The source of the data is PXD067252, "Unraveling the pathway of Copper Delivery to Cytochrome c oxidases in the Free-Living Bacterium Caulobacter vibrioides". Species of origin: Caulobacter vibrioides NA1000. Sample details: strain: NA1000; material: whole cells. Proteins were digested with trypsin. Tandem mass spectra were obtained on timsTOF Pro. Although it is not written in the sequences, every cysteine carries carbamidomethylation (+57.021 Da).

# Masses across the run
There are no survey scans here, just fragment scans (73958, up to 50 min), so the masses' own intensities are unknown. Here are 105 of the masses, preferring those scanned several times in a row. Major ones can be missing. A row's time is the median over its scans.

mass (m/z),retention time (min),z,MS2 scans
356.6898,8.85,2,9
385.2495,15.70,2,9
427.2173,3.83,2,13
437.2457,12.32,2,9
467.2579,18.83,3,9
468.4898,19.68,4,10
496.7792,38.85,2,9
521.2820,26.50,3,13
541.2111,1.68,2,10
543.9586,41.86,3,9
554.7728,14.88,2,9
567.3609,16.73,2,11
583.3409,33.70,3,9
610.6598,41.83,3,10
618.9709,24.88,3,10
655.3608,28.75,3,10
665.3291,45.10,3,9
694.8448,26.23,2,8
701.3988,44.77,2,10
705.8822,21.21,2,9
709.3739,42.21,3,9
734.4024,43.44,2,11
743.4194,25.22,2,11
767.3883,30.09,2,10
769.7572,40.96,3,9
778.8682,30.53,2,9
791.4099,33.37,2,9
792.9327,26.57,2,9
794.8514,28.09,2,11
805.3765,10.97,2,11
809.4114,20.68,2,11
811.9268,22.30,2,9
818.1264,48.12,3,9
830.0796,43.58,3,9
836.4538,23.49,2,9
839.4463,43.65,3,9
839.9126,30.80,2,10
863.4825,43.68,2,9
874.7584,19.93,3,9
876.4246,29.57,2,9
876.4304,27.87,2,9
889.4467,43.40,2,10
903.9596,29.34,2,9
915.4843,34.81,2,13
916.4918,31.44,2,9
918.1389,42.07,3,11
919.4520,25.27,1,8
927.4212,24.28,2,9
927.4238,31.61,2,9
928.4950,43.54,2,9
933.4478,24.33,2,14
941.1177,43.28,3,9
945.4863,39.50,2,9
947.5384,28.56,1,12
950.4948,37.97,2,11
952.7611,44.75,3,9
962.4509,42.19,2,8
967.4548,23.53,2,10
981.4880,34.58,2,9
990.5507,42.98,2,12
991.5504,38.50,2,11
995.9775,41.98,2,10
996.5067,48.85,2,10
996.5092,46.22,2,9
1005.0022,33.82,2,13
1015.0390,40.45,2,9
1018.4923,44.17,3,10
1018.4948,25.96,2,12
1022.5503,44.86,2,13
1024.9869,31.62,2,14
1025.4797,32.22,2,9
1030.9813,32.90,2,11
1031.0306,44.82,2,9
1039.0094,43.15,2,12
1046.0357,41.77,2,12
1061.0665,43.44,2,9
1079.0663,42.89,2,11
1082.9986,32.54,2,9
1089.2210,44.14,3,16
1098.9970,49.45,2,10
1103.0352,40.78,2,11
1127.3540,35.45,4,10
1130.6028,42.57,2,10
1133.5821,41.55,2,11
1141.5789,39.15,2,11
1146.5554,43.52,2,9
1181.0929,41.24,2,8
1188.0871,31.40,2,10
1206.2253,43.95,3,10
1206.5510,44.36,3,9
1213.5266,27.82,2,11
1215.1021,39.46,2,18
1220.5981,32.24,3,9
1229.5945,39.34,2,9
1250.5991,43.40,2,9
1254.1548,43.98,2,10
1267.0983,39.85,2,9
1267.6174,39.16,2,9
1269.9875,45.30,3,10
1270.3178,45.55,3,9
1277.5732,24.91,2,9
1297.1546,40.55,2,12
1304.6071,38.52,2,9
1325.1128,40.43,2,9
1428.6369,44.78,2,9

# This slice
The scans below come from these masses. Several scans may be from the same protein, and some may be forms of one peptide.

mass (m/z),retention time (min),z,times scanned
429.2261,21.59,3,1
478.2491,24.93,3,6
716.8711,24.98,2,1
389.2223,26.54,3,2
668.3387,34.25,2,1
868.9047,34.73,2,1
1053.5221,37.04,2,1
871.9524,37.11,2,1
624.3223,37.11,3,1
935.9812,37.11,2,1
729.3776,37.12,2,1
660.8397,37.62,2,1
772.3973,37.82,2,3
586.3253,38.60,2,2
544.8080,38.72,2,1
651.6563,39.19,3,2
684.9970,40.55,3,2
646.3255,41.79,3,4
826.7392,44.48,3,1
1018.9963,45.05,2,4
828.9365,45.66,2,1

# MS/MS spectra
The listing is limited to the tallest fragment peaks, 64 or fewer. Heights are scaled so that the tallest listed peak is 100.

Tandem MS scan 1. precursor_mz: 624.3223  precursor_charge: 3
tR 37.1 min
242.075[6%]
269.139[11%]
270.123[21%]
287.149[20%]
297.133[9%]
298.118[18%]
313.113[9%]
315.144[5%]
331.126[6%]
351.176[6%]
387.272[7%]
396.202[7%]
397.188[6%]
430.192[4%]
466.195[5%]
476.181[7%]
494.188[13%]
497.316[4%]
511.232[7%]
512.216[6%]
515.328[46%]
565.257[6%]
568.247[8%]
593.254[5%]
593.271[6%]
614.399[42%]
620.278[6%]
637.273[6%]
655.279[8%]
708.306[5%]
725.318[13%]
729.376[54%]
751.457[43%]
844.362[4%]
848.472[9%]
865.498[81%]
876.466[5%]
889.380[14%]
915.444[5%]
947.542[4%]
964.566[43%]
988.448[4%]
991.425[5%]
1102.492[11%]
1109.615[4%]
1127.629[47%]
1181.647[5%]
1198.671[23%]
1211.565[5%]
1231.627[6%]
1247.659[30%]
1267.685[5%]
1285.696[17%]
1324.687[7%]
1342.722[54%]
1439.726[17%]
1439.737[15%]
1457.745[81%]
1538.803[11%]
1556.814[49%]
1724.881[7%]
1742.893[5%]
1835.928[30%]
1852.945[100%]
Matched peaks: 1457.75: y13 | 865.50: y7 | 729.38: y13++ | 1342.72: y12 | 1556.81: y14 | 1127.63: y9 | 515.33: y4 | 751.46: y6 | 964.57: y8 | 614.40: y5 | 1198.67: y10 | 287.15: a2 | 298.12: b2-NH3 | 1285.70: y11 | 1439.74: y13-H2O | 889.38: b8-H2O | 1102.49: b10-H2O | 1538.80: y14-H2O | 297.13: b2-H2O | 848.47: y7-NH3 | 655.28: b6-H2O | 568.25: b5-H2O | 1724.88: y15-H2O | 396.20: b3-H2O | 387.27: y3 | 511.23: b4-H2O | 397.19: b3-NH3 | 620.28: b11-H2O++ | 512.22: b4-NH3 | 351.18: int. VNH | 331.13: int. DGSA | 1267.69: y11-H2O | 1181.65: y10-NH3 | 315.14: b2 | 1742.89: y15 | 947.54: y8-NH3 | 497.32: y4-H2O | 988.45: b9-H2O
Call: QWVDGSAYVNHVQLVR
Assignment confidence: very strong
Close rivals: none in contention
Protein: Fumarylacetoacetase superfamily protein (CCNA_02614, A0A0H3CB03)

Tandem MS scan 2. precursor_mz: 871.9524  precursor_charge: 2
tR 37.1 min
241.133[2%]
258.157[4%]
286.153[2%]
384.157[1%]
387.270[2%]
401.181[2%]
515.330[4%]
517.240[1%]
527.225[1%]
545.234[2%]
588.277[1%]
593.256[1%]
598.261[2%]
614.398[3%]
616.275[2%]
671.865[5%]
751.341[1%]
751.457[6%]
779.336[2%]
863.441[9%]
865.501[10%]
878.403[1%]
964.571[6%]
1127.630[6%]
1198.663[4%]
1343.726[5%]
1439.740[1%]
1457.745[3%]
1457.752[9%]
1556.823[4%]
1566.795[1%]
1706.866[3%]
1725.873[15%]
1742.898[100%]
Relative to scan 1, the neutral mass is about 128.05 Da lighter. The peaks in common include that scan's y5, y6, y7, y8, y9, y10, y13 and y14.
Matched peaks: 1742.90: parent | 865.50: y7 | 1457.75: y13 | 863.44: parent-NH3++ | 1127.63: y9 | 751.46: y6 | 964.57: y8 | 671.87: y12++ | 515.33: y4 | 1556.82: y14 | 1198.66: y10 | 258.16: a2 | 614.40: y5 | 779.34: b7 | 401.18: b3 | 286.15: b2 | 598.26: b6-H2O | 387.27: y3 | 545.23: b5 | 616.28: b6 | 588.28: a6 | 751.34: a7 | 878.40: b8 | 527.23: b5-H2O | 517.24: a5 | 1439.74: y13-H2O
Call: WVDGSAYVNHVQLVR
Assignment confidence: very strong
Close rivals: none in contention
Protein: Fumarylacetoacetase superfamily protein (CCNA_02614, A0A0H3CB03)

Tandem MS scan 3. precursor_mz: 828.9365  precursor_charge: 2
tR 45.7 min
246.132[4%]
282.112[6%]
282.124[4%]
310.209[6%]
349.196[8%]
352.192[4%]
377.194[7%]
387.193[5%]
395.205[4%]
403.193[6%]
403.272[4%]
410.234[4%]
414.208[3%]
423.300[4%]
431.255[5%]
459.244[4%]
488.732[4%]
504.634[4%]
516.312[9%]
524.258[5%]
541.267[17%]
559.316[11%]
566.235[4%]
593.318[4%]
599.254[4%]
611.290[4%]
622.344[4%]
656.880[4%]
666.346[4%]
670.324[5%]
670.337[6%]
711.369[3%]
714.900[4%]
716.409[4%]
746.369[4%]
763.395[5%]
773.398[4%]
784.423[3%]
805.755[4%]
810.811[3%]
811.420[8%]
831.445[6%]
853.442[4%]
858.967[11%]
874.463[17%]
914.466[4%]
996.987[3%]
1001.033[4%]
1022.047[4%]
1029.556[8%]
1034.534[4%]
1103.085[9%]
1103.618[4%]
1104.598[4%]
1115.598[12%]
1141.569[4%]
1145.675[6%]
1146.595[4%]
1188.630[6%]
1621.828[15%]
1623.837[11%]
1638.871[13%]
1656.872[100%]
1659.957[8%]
Matched peaks: 1656.87: parent | 874.46: y7 | 1115.60: y10 | 516.31: y4 | 377.19: b4-H2O | 670.34: b7 | 524.26: b5-H2O | 763.40: b14++ | 395.21: b4 | 282.12: b3 | 1141.57: b11
Call: GHSIFGAIEQTVERI
Assignment confidence: very strong
Close rivals: none in contention
Protein: Fumarylacetoacetase superfamily protein (CCNA_02614, A0A0H3CB03)

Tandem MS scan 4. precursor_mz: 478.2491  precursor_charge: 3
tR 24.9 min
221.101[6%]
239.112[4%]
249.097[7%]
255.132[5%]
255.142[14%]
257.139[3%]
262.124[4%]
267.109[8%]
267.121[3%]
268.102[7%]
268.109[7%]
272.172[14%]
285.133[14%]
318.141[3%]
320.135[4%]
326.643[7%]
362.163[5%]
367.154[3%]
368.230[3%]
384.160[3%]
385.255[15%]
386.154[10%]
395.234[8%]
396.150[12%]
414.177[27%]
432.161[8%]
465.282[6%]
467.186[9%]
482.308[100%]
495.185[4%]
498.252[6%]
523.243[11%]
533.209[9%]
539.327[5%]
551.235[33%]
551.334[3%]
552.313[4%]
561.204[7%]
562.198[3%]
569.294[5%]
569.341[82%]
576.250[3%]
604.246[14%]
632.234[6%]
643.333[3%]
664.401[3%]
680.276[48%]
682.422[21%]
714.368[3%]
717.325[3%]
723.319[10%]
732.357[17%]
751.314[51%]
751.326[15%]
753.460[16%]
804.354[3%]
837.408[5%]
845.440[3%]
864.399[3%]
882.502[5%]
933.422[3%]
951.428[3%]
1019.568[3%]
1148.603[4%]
Matched peaks: 482.31: y4 | 569.34: y5 | 751.31: b6 | 680.28: b5 | 551.24: b4 | 414.18: b3 | 682.42: y6 | 753.46: y7 | 385.26: y3 | 285.13: b2 | 255.14: y2-NH3 | 272.17: y2 | 396.15: int. EHE | 523.24: a4 | 723.32: a6 | 533.21: int. HEHE | 467.19: int. EHEA | 267.11: int. HE | 249.10: int. HE-H2O | 465.28: y4-NH3 | 882.50: y8 | 552.31: y5-NH3 | 1148.60: y10 | 239.11: int. HE-CO | 368.23: y3-NH3 | 864.40: b7 | 257.14: a2 | 267.12: b2-H2O | 643.33: y11++ | 951.43: b8 | 367.15: b6-H2O++ | 1019.57: y9 | 551.33: y5-H2O | 933.42: b8-H2O
Call: FHEHEALSPLPR
Assignment confidence: very strong
Close rivals: none in contention
Protein: Fumarylacetoacetase superfamily protein (CCNA_02614, A0A0H3CB03)

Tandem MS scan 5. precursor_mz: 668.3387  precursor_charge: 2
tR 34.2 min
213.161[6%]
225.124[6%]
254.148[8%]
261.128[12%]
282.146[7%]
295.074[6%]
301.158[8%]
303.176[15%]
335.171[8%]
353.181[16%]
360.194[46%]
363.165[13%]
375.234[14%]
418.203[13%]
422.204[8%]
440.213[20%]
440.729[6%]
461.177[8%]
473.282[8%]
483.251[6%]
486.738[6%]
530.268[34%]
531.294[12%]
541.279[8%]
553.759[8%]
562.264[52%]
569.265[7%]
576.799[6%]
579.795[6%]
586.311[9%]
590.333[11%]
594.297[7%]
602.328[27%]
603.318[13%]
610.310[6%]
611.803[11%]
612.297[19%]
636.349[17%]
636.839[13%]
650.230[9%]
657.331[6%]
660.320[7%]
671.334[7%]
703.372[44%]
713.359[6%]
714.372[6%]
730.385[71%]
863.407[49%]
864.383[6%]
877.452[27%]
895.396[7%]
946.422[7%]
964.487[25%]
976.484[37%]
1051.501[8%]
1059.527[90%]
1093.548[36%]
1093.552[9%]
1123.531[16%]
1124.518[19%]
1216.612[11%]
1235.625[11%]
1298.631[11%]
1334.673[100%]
Matched peaks: 1059.53: y9-CH4SO | 562.26: y9++ | 863.41: y7 | 360.19: b3 | 703.37: y6 | 976.48: y8 | 530.27: y9-CH4SO++ | 1123.53: y9 | 375.23: y3 | 611.80: y10++ | 553.76: y9-NH3++ | 473.28: b4 | 213.16: b2
Call: LVM(+15.99)LCNDVSLR
Assignment confidence: strong
Close rivals: none in contention
Protein: Fumarylacetoacetase superfamily protein (CCNA_02614, A0A0H3CB03)
Likely interfering peptide: ELGASFQALDQR, 2+, precursor 667.84. Ions: 303.18: y2 | 418.20: y3 | 602.33: y5 | 730.39: y6 | 877.45: y7 | 964.49: y8

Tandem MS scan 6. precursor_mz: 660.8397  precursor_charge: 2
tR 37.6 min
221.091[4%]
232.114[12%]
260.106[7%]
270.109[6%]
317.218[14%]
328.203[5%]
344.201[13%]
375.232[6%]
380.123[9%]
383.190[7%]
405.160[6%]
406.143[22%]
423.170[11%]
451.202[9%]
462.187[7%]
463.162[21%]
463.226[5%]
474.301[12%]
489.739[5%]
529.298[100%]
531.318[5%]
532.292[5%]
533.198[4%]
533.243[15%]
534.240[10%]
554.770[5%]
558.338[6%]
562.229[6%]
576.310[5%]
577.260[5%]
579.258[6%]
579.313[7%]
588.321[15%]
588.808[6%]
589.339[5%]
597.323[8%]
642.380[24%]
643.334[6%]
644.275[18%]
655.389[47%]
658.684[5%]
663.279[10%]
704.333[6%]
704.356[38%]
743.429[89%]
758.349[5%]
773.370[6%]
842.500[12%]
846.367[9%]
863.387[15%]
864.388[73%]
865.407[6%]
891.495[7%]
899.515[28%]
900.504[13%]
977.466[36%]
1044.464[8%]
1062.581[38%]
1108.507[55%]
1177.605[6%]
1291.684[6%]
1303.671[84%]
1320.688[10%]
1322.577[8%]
Matched peaks: 864.39: y7 | 1108.51: y9 | 704.36: y6 | 977.47: y8 | 344.20: b3 | 474.30: y4 | 846.37: y7-H2O | 375.23: y3 | 405.16: int. MLC | 589.34: y5 | 554.77: y9++
Call: LVMLCN(+0.98)DVSLR
Assignment confidence: very strong
Close rivals: none in contention
Protein: Fumarylacetoacetase superfamily protein (CCNA_02614, A0A0H3CB03)

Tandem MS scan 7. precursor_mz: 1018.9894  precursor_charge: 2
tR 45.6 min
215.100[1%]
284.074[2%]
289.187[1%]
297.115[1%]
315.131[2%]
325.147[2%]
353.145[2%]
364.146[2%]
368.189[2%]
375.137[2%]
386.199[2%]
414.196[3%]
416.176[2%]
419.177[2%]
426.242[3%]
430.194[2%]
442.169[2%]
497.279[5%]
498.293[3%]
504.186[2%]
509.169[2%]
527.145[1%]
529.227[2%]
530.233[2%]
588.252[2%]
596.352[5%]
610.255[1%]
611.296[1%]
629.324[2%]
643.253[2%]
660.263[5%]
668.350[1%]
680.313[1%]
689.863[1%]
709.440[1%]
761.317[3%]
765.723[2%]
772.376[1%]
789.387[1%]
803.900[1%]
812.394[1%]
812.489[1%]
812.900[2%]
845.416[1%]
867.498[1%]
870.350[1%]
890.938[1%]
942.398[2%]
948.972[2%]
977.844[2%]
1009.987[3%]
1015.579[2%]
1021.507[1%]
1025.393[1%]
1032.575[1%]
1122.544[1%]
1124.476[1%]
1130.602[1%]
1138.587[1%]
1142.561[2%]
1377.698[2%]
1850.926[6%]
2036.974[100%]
Matched peaks: 2036.97: parent | 1850.93: y18 | 596.35: y6 | 660.26: b7 | 497.28: y5 | 1009.99: parent-H2O++ | 414.20: b5 | 426.24: y4 | 761.32: b8 | 315.13: b4 | 529.23: b6 | 812.90: y15++ isotope | 1377.70: y13 | 289.19: y3 | 297.12: b4-H2O | 812.39: y15++ | 709.44: y7 | 867.50: y9
Call: ADAGVDMTFDFGTLVAHAAK
Assignment confidence: very strong
Close rivals: none in contention
Protein: Fumarylacetoacetase superfamily protein (CCNA_02614, A0A0H3CB03)

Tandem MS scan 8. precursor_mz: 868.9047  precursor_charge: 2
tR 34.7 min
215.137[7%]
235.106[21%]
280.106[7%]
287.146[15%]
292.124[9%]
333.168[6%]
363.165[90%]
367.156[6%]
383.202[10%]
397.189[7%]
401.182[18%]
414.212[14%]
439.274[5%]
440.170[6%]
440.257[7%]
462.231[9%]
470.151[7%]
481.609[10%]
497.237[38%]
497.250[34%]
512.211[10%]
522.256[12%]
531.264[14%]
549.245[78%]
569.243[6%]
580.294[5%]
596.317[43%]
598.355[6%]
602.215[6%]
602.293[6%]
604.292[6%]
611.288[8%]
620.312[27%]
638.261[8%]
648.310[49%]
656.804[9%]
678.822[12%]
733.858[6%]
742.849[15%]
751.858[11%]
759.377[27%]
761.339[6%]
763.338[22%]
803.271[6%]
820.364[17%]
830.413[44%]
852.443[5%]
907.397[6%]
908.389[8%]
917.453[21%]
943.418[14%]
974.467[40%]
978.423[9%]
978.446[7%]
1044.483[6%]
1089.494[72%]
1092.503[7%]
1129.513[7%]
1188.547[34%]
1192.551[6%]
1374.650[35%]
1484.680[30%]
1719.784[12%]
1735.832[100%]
Matched peaks: 363.17: b3 | 549.25: b4 | 1089.49: y10 | 648.31: b5 | 830.41: y7 | 596.32: y5 | 974.47: y9 | 1374.65: y12 | 1188.55: y11 | 497.25: y4 | 1484.68: y13-H2O | 759.38: y6 | 763.34: b6 | 917.45: y8 | 235.11: b2 | 401.18: int. WVD | 820.36: b7 | 742.85: y13-H2O++ | 414.21: int. QWV | 678.82: y12-H2O++ | 751.86: y13++ | 383.20: y3 | 978.42: b9 | 907.40: b8
Call: AYQWVDGSAYVNHVQ
Assignment confidence: very strong
Close rivals: none in contention
Protein: Fumarylacetoacetase superfamily protein (CCNA_02614, A0A0H3CB03)

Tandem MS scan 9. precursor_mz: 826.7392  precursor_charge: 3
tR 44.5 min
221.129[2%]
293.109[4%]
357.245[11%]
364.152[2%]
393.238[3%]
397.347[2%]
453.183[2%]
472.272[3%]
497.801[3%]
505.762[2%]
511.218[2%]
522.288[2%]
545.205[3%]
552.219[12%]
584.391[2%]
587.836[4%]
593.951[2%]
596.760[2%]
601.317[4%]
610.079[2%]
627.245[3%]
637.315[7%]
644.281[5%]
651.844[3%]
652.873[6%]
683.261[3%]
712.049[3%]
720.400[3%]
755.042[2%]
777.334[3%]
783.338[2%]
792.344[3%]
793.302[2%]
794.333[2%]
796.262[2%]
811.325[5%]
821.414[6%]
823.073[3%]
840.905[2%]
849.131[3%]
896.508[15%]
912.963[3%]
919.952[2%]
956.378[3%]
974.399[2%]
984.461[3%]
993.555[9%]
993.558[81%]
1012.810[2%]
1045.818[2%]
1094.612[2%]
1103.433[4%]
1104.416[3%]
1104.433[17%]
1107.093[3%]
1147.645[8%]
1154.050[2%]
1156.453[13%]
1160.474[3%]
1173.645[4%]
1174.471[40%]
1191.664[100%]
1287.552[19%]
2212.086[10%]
Matched peaks: 1191.66: y11 | 993.56: y9 | 1174.47: b10 | 1287.55: b11 | 896.51: y8 | 1156.45: b10-H2O | 357.25: y3 | 2212.09: y20-H2O | 637.32: int. PPVVED | 652.87: y12++ | 811.33: b7 | 1173.65: y11-H2O | 601.32: y5 | 1103.43: b9 | 956.38: b8-H2O | 683.26: b6 | 472.27: y4 | 221.13: a2 | 974.40: b8 | 511.22: b4 | 1094.61: y10 | 364.15: int. TFD | 793.30: b7-H2O | 522.29: int. PPVVE
Call: FTFDDGQYEALPTPPVVEDPLK
Assignment confidence: very strong
Close rivals: none in contention
Protein: Acetyl-coenzyme A carboxylase carboxyl transferase subunit beta (accD, B8H660)

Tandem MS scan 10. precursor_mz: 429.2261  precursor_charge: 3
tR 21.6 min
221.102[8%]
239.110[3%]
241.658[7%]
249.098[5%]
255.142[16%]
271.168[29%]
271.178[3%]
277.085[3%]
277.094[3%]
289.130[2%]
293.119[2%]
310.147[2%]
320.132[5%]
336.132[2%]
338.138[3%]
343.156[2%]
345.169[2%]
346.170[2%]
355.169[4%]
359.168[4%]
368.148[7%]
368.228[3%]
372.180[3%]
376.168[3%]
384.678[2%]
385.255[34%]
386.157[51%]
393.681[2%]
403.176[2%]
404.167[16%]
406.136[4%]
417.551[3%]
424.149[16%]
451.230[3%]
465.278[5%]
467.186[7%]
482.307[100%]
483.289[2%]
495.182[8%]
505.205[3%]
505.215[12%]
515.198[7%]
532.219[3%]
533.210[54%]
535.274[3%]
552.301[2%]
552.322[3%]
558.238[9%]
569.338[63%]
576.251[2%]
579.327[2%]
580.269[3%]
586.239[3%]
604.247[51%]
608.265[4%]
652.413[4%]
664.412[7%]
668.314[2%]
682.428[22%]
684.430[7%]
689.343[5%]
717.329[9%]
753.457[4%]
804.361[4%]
Against scan 4, this peptide measures about 147.07 Da lighter. Recurring here: that scan's y3, y4, y5, y6 and y7. Shifted by that mass: that scan's b4 to 404.17 (b3 here), b5 to 533.21 (b4 here), b6 to 604.25 (b5 here), b7 to 717.33 (b6 here), b8 to 804.36 (b7 here).
Matched peaks: 482.31: y4 | 569.34: y5 | 533.21: b4 | 386.16: b3-H2O | 604.25: b5 | 385.26: y3 | 682.43: y6 | 255.14: y2-NH3 | 404.17: b3 | 505.22: a4 | 717.33: b6 | 515.20: b4-H2O | 467.19: int. EHEA | 241.66: y4++ | 664.41: y6-H2O | 465.28: y4-NH3 | 249.10: b2-H2O | 359.17: b6++ | 753.46: y7 | 804.36: b7 | 586.24: b5-H2O | 239.11: a2 | 451.23: int. HEAL | 368.23: y3-NH3 | 376.17: a3 | 393.68: b7-H2O++ | 576.25: a5
Call: HEHEALSPLPR
Assignment confidence: very strong
Close rivals: none in contention
Protein: Fumarylacetoacetase superfamily protein (CCNA_02614, A0A0H3CB03)

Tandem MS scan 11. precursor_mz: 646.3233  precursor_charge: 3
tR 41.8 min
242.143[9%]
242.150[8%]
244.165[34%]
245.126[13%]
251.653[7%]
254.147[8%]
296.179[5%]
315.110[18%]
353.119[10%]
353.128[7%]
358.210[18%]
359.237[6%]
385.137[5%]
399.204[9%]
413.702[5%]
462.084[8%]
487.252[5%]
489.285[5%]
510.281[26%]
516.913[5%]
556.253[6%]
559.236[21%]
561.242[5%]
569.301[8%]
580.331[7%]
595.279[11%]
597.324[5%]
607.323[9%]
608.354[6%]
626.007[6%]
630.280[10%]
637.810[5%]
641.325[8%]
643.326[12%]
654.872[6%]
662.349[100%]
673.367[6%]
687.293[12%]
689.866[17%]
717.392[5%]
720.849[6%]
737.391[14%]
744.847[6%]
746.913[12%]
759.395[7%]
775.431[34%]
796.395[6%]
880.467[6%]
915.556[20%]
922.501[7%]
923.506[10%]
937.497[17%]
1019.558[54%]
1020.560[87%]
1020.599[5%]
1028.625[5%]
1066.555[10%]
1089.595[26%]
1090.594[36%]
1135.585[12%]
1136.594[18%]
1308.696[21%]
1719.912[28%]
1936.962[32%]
Matched peaks: 244.17: y2 | 1936.96: parent | 1719.91: y17 | 559.24: b5 | 315.11: b3 | 689.87: y14++ | 937.50: y9 | 737.39: y7 | 687.29: b7 | 1066.56: y10 | 630.28: b6 | 399.20: int. GPML | 569.30: y11++ | 242.15: int. LAG | 880.47: y18-NH3++ | 608.35: y6
Call: CGPMLAGLAESLEHGAVPK
Assignment confidence: very strong
Close rivals: none in contention
Protein: Fumarylacetoacetase superfamily protein (CCNA_02614, A0A0H3CB03)
Likely interfering peptide: ISAPFIPFAAEK, 2+, precursor 645.86. Ions: 662.35: y6 | 775.43: y7 | 922.50: y8 | 1019.56: y9 | 1090.59: y10

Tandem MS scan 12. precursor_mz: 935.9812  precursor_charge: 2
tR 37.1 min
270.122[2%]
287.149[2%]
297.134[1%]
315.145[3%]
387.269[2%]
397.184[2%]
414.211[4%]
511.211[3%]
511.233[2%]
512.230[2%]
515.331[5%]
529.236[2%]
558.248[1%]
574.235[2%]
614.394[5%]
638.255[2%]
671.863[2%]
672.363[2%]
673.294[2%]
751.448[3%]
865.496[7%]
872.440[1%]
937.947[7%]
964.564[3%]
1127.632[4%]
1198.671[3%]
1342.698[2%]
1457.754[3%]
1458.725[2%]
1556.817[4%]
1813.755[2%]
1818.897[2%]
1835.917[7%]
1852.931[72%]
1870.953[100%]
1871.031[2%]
The same neutral mass as scan 1, at another charge and at about the same time. Shared peaks include that scan's y6, y7, y8, y9, y10, y12, y13 and y14.
Matched peaks: 1870.95: parent | 865.50: y7 | 515.33: y4 | 614.39: y5 | 1127.63: y9 | 1556.82: y14 | 414.21: b3 | 1198.67: y10 | 1457.75: y13 | 751.45: y6 | 315.15: b2 | 964.56: y8 | 287.15: a2 | 387.27: y3 | 672.36: y12++ isotope | 529.24: b4 | 671.86: y12++ | 1342.70: y12 | 673.29: b6 | 511.23: b4-H2O | 397.18: b3-NH3 | 297.13: b2-H2O
Call: QWVDGSAYVNHVQLVR
Assignment confidence: very strong
Close rivals: none in contention
Protein: Fumarylacetoacetase superfamily protein (CCNA_02614, A0A0H3CB03)

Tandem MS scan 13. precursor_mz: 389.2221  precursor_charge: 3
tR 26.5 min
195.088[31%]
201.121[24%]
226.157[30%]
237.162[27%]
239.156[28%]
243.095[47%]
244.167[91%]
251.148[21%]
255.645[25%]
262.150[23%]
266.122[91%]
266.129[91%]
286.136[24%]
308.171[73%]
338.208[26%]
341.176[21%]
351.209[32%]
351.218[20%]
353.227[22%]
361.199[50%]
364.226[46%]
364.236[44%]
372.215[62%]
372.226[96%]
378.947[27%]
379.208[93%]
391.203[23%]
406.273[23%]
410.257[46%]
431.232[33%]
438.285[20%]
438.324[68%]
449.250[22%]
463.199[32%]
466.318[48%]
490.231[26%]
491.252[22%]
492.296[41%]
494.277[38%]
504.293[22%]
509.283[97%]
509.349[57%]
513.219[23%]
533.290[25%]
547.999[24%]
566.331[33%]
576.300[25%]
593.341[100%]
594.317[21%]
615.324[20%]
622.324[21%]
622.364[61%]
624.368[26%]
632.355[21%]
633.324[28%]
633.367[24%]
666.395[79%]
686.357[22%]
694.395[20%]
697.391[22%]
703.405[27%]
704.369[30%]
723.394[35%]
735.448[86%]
Matched peaks: 509.28: y5 | 372.23: y4 | 244.17: y2 | 735.45: y7 | 622.36: y6 | 201.12: b2
Call: TVETLLHGAPK
Assignment confidence: weak
Close rivals: TVETILHGAPK (weak)
I/L variants: identical fragment masses.
Protein: Fumarylacetoacetase superfamily protein (CCNA_02614, A0A0H3CB03)

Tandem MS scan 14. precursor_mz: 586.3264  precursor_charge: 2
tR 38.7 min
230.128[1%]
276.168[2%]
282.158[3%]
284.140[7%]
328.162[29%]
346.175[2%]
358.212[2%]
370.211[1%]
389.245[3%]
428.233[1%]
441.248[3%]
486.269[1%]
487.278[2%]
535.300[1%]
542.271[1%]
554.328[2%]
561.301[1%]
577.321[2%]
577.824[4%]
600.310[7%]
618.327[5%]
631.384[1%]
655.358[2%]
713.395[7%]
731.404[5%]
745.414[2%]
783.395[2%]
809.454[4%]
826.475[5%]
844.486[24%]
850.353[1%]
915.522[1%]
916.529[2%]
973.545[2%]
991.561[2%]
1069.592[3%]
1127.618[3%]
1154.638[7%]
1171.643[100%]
Matched peaks: 1171.64: parent | 328.16: b3 | 844.49: y8 | 713.40: y7-H2O | 600.31: y6-H2O | 731.40: y7 | 618.33: y6 | 826.48: y8-H2O | 577.82: parent-NH3++ | 441.25: b4 | 389.25: y3 | 973.55: y9-H2O | 358.21: int. PFL | 577.32: parent-H2O++ | 554.33: b5 | 487.28: y9-H2O++ | 783.40: b8 | 991.56: y9 | 486.27: y4-H2O | 561.30: y5
Call: T(-18.01)PFLLGGDTIR
Assignment confidence: moderate
Close rivals: none in contention
Protein: Fumarylacetoacetase superfamily protein (CCNA_02614, A0A0H3CB03), if the peptide is right

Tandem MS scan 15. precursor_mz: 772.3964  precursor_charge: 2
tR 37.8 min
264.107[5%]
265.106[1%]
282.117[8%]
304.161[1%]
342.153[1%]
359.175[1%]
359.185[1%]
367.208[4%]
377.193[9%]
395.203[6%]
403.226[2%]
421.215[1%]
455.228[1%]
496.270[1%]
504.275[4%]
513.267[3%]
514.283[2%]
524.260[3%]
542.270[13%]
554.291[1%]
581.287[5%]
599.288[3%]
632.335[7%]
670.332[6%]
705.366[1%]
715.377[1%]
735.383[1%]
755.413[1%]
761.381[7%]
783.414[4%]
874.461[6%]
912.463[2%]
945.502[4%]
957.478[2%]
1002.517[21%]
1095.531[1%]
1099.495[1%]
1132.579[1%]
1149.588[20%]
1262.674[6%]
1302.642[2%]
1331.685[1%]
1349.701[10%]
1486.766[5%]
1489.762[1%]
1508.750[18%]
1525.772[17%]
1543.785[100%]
Relative to scan 3, the neutral mass is about 113.08 Da lighter. Shared peaks include scan 3's b3, b4 and b7. Shifted by that mass: scan 3's y4 to 403.23 (y3 here), y7 to 761.38 (y6 here), y10 to 1002.52 (y9 here).
Matched peaks: 1543.79: parent | 1002.52: y9 | 1149.59: y10 | 542.27: b5 | 1349.70: y12 | 377.19: b4-H2O | 282.12: b3 | 632.34: y5 | 761.38: y6 | 1262.67: y11 | 395.20: b4 | 874.46: y7 | 670.33: b7 | 264.11: b3-H2O | 1486.77: y13 | 581.29: b6-H2O | 945.50: y8 | 367.21: a4 | 504.28: y4 | 783.41: b8 | 599.29: b6 | 524.26: b5-H2O | 403.23: y3 | 912.46: b9 | 1331.69: y12-H2O | 304.16: y2 | 1132.58: y10-NH3 | 735.38: y13-NH3++
Call: GHSIFGAIEQTVER
Assignment confidence: very strong
Close rivals: none in contention
Protein: Fumarylacetoacetase superfamily protein (CCNA_02614, A0A0H3CB03)

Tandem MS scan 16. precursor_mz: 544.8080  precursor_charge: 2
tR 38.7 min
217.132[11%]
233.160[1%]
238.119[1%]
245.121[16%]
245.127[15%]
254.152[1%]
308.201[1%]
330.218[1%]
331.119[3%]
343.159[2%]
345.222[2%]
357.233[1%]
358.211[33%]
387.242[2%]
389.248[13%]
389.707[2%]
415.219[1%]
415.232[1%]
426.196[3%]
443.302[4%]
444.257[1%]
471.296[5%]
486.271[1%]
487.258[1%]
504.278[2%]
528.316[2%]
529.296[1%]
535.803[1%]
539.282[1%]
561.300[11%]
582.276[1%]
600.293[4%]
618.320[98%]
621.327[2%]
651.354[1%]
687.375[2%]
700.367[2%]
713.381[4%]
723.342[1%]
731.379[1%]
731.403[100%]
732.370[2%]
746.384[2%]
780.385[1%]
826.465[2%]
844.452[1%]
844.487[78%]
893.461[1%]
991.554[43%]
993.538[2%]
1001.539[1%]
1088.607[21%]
Matched peaks: 731.40: y7 | 618.32: y6 | 844.49: y8 | 991.55: y9 | 358.21: b3 | 1088.61: parent | 245.13: b2 | 389.25: y3 | 561.30: y5 | 217.13: a2 | 471.30: b4 | 443.30: a4 | 700.37: b7 | 826.47: y8-H2O | 504.28: y4 | 528.32: b5 | 343.16: int. LGGD | 330.22: a3 | 486.27: y4-H2O | 535.80: parent-H2O++
Call: PFLLGGDTIR
Assignment confidence: very strong
Close rivals: none in contention
Protein: Fumarylacetoacetase superfamily protein (CCNA_02614, A0A0H3CB03)

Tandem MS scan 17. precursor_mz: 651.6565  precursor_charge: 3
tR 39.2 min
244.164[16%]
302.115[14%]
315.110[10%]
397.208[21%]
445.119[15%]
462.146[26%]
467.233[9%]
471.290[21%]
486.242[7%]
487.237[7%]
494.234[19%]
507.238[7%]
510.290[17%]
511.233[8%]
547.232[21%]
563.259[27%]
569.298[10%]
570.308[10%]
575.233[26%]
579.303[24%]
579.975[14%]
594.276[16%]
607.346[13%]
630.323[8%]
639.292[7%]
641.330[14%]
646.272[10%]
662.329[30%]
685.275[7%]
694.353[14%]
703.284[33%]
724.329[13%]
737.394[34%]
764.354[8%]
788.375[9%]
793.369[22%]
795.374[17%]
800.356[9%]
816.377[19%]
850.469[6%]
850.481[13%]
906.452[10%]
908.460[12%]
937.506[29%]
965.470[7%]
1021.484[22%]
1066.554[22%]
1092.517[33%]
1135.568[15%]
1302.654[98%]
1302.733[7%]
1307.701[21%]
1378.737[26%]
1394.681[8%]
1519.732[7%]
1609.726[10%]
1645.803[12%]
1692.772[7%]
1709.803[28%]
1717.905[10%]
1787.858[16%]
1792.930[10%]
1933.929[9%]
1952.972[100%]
Against scan 11, the neutral mass is about 16.00 Da heavier. The peaks in common include scan 11's b3, y2, y7, y9, y10 and y11++. Shifted by that mass: scan 11's b5 to 575.23, b6 to 646.27, b7 to 703.28.
Matched peaks: 1952.97: parent | 737.39: y7 | 703.28: b7 | 937.51: y9 | 1709.80: b17 | 1378.74: y14 | 462.15: b4 | 575.23: b5 | 579.30: y17+++ | 1066.55: y10 | 471.29: y5 | 1307.70: y13 | 816.38: b8 | 244.16: y2 | 302.12: int. GPM(+15.99) | 850.48: y8 | 1645.80: b17-CH4SO | 1792.93: y18 | 315.11: b3 | 646.27: b6 | 569.30: y11++ | 1717.91: y17-H2O | 788.38: a8 | 630.32: parent-CH4SO+++ | 511.23: b5-CH4SO | 685.28: b7-H2O | 486.24: int. PM(+15.99)LAG | 639.29: b7-CH4SO
Call: CGPM(+15.99)LAGLAESLEHGAVPK
Assignment confidence: very strong
Close rivals: none in contention
Protein: Fumarylacetoacetase superfamily protein (CCNA_02614, A0A0H3CB03)

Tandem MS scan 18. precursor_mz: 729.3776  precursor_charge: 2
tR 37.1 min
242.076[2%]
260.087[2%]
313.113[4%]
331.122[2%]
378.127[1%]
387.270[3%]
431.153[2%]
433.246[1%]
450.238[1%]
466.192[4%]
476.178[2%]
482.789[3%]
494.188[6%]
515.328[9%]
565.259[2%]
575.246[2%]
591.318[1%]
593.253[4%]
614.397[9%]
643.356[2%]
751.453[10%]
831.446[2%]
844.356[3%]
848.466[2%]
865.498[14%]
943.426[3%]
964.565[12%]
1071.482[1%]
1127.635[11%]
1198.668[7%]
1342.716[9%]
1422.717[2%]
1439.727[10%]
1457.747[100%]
Compared with scan 2, this peptide measures about 285.15 Da lighter. The peaks in common include that scan's y3, y4, y5, y6, y7, y8, y9 and y10. Moved by the same mass: that scan's b5 to 260.09 (b3 here), b6 to 331.12 (b4 here), b7 to 494.19 (b5 here), b8 to 593.25 (b6 here).
Matched peaks: 1457.75: parent | 865.50: y7 | 964.57: y8 | 1127.64: y9 | 751.45: y6 | 614.40: y5 | 515.33: y4 | 1342.72: y12 | 1198.67: y10 | 494.19: b5 | 313.11: b4-H2O | 466.19: a5 | 593.25: b6 | 844.36: b8 | 943.43: b9 | 387.27: y3 | 482.79: y8++ | 476.18: b5-H2O | 260.09: b3 | 643.36: y11++ | 242.08: b3-H2O | 848.47: y7-NH3 | 331.12: b4 | 565.26: a6 | 575.25: b6-H2O | 1071.48: b10 | 591.32: y10-NH3++
Call: DGSAYVNHVQLVR
Assignment confidence: very strong
Close rivals: none in contention
Protein: Fumarylacetoacetase superfamily protein (CCNA_02614, A0A0H3CB03)

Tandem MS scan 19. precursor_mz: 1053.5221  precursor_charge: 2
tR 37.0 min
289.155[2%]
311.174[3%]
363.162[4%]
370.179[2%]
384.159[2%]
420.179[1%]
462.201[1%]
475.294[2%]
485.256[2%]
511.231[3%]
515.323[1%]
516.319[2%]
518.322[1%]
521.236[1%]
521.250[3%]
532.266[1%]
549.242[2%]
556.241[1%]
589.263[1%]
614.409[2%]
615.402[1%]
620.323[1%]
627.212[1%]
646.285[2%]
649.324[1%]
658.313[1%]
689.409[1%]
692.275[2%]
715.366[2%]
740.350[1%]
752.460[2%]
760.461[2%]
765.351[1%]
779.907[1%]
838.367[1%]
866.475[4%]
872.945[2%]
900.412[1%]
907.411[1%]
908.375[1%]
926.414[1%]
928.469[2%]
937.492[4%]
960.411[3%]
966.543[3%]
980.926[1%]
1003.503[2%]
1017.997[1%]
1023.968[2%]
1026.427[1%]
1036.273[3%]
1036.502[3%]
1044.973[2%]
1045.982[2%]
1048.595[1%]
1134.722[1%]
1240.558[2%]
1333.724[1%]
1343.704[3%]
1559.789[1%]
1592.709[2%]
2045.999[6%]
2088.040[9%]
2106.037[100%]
Against scan 8, the neutral mass is about 369.23 Da heavier. Shared peaks include that scan's b3, b4 and b8. Shifted by that mass: that scan's y4 to 866.48 (y7 here), y9 to 1343.70 (y12 here).
Matched peaks: 2106.04: parent | 866.48: y7 | 363.16: b3 | 960.41: b9-H2O | 1343.70: y12 | 521.25: a4 | 1240.56: b11 | 549.24: b4 | 614.41: y5 | 907.41: b8 | 515.32: y4 | 1018.00: y17++
Call: AYQWVDGSAYVN(+0.98)HVQLVR
Assignment confidence: weak
Close rivals: AYQWVDGSAYVNHVQ(+0.98)LVR (very weak)
Positional isomers that this scan does not fully resolve.
Protein: Fumarylacetoacetase superfamily protein (CCNA_02614, A0A0H3CB03), if the peptide is right

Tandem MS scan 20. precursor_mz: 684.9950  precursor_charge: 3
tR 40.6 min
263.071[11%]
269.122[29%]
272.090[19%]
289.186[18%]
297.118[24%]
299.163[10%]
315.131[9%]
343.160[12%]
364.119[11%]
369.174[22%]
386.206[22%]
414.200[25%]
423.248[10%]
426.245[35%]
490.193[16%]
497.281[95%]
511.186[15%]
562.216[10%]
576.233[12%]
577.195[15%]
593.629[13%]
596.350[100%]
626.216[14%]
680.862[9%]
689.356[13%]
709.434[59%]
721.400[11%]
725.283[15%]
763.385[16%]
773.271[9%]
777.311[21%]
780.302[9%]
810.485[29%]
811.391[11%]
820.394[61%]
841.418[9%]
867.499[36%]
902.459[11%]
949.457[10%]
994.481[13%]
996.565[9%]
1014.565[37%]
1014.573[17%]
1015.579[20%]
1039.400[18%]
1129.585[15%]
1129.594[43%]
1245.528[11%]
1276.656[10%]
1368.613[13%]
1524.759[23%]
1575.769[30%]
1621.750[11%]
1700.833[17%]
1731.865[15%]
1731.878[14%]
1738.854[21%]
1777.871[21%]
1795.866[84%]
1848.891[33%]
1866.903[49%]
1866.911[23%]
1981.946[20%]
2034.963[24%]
Relative to scan 7, this peptide measures about 16.00 Da heavier. Recurring here: that scan's b4, b5, y3, y4, y5, y6, y7 and y9. Moved by the same mass, divided by the ion's charge: scan 7's b8 to 777.31, y15++ to 820.39, y18 to 1866.90.
Matched peaks: 596.35: y6 | 497.28: y5 | 1795.87: y17 | 820.39: y15++ | 709.43: y7 | 1866.90: y18 | 1129.59: y11 | 867.50: y9 | 426.25: y4 | 1848.89: y18-H2O | 1575.77: y15-CH4SO | 810.49: y8 | 414.20: b5 | 297.12: b4-H2O | 1524.76: y14 | 386.21: a5 | 777.31: b8 | 1738.85: y16 | 1777.87: y17-H2O | 1981.95: y19 | 1015.58: y10 isotope | 289.19: y3 | 1039.40: b10 | 1014.57: y10 | 1731.87: y17-CH4SO | 511.19: int. DM(+15.99)TF | 689.36: y13++ | 343.16: int. DAGV | 364.12: int. DM(+15.99)T | 1621.75: y15-H2O | 811.39: y15-H2O++ | 263.07: int. DM(+15.99) | 1276.66: y12 | 315.13: b4 | 996.57: y10-H2O
Call: ADAGVDM(+15.99)TFDFGTLVAHAAK
Assignment confidence: very strong
Close rivals: none in contention
Protein: Fumarylacetoacetase superfamily protein (CCNA_02614, A0A0H3CB03)

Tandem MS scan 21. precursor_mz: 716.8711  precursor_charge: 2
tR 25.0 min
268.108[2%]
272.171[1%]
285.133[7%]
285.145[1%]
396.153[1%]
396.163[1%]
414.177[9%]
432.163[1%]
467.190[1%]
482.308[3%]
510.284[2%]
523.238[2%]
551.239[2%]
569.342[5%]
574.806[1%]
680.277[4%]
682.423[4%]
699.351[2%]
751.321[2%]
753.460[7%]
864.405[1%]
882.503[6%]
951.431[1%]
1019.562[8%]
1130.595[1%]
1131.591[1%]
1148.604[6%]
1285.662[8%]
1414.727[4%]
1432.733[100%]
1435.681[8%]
The same neutral mass as scan 4, in a different charge state and at about the same time. Recurring here: scan 4's y2, y4, y5, y6, y7, y8, y9 and y10.
Matched peaks: 1432.73: parent | 414.18: b3 | 1019.56: y9 | 1285.66: y11 | 753.46: y7 | 285.13: b2 | 1148.60: y10 | 882.50: y8 | 569.34: y5 | 680.28: b5 | 682.42: y6 | 482.31: y4 | 551.24: b4 | 510.28: y9++ | 751.32: b6 | 523.24: a4 | 864.41: b7 | 1131.59: y10-H2O isotope | 574.81: y10++ | 1130.60: y10-H2O | 951.43: b8 | 396.16: b3-H2O | 467.19: int. EHEA | 396.15: int. EHE | 272.17: y2
Call: FHEHEALSPLPR
Assignment confidence: very strong
Close rivals: none in contention
Protein: Fumarylacetoacetase superfamily protein (CCNA_02614, A0A0H3CB03)

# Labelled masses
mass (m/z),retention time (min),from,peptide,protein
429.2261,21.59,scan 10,HEHEALSPLPR,Fumarylacetoacetase superfamily protein (A0A0H3CB03)
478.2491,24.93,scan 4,FHEHEALSPLPR,Fumarylacetoacetase superfamily protein (A0A0H3CB03)
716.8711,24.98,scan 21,FHEHEALSPLPR,Fumarylacetoacetase superfamily protein (A0A0H3CB03)
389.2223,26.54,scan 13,TVETLLHGAPK (I or L uncertain),Fumarylacetoacetase superfamily protein (A0A0H3CB03)
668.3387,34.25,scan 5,LVM(+15.99)LCNDVSLR,Fumarylacetoacetase superfamily protein (A0A0H3CB03)
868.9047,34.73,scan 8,AYQWVDGSAYVNHVQ,Fumarylacetoacetase superfamily protein (A0A0H3CB03)
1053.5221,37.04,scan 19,AYQWVDGSAYVN(+0.98)HVQLVR (uncertain),"Fumarylacetoacetase superfamily protein (A0A0H3CB03), if the peptide is right"
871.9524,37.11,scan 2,WVDGSAYVNHVQLVR,Fumarylacetoacetase superfamily protein (A0A0H3CB03)
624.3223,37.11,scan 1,QWVDGSAYVNHVQLVR,Fumarylacetoacetase superfamily protein (A0A0H3CB03)
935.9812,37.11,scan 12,QWVDGSAYVNHVQLVR,Fumarylacetoacetase superfamily protein (A0A0H3CB03)
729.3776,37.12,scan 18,DGSAYVNHVQLVR,Fumarylacetoacetase superfamily protein (A0A0H3CB03)
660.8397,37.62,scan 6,LVMLCN(+0.98)DVSLR,Fumarylacetoacetase superfamily protein (A0A0H3CB03)
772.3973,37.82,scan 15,GHSIFGAIEQTVER,Fumarylacetoacetase superfamily protein (A0A0H3CB03)
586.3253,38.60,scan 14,T(-18.01)PFLLGGDTIR (uncertain),"Fumarylacetoacetase superfamily protein (A0A0H3CB03), if the peptide is right"
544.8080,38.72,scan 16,PFLLGGDTIR,Fumarylacetoacetase superfamily protein (A0A0H3CB03)
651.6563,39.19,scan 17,CGPM(+15.99)LAGLAESLEHGAVPK,Fumarylacetoacetase superfamily protein (A0A0H3CB03)
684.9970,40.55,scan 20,ADAGVDM(+15.99)TFDFGTLVAHAAK,Fumarylacetoacetase superfamily protein (A0A0H3CB03)
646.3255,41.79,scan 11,CGPMLAGLAESLEHGAVPK,Fumarylacetoacetase superfamily protein (A0A0H3CB03)
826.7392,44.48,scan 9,FTFDDGQYEALPTPPVVEDPLK,accD
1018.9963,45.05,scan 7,ADAGVDMTFDFGTLVAHAAK,Fumarylacetoacetase superfamily protein (A0A0H3CB03)
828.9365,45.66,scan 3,GHSIFGAIEQTVERI,Fumarylacetoacetase superfamily protein (A0A0H3CB03)

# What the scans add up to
- Scans 1, 2, 3, 4, 5, 6, 7, 8, 10, 11, 12, 13, 15, 16, 17, 18, 20 and 21: 13 peptides of Fumarylacetoacetase superfamily protein (CCNA_02614, A0A0H3CB03). These scans cover residues 44-62, 65-94, 163-173, 230-249, 292-302, 304-313 and 321-335 of its 335 residues. Scans 14 and 19 may belong here too.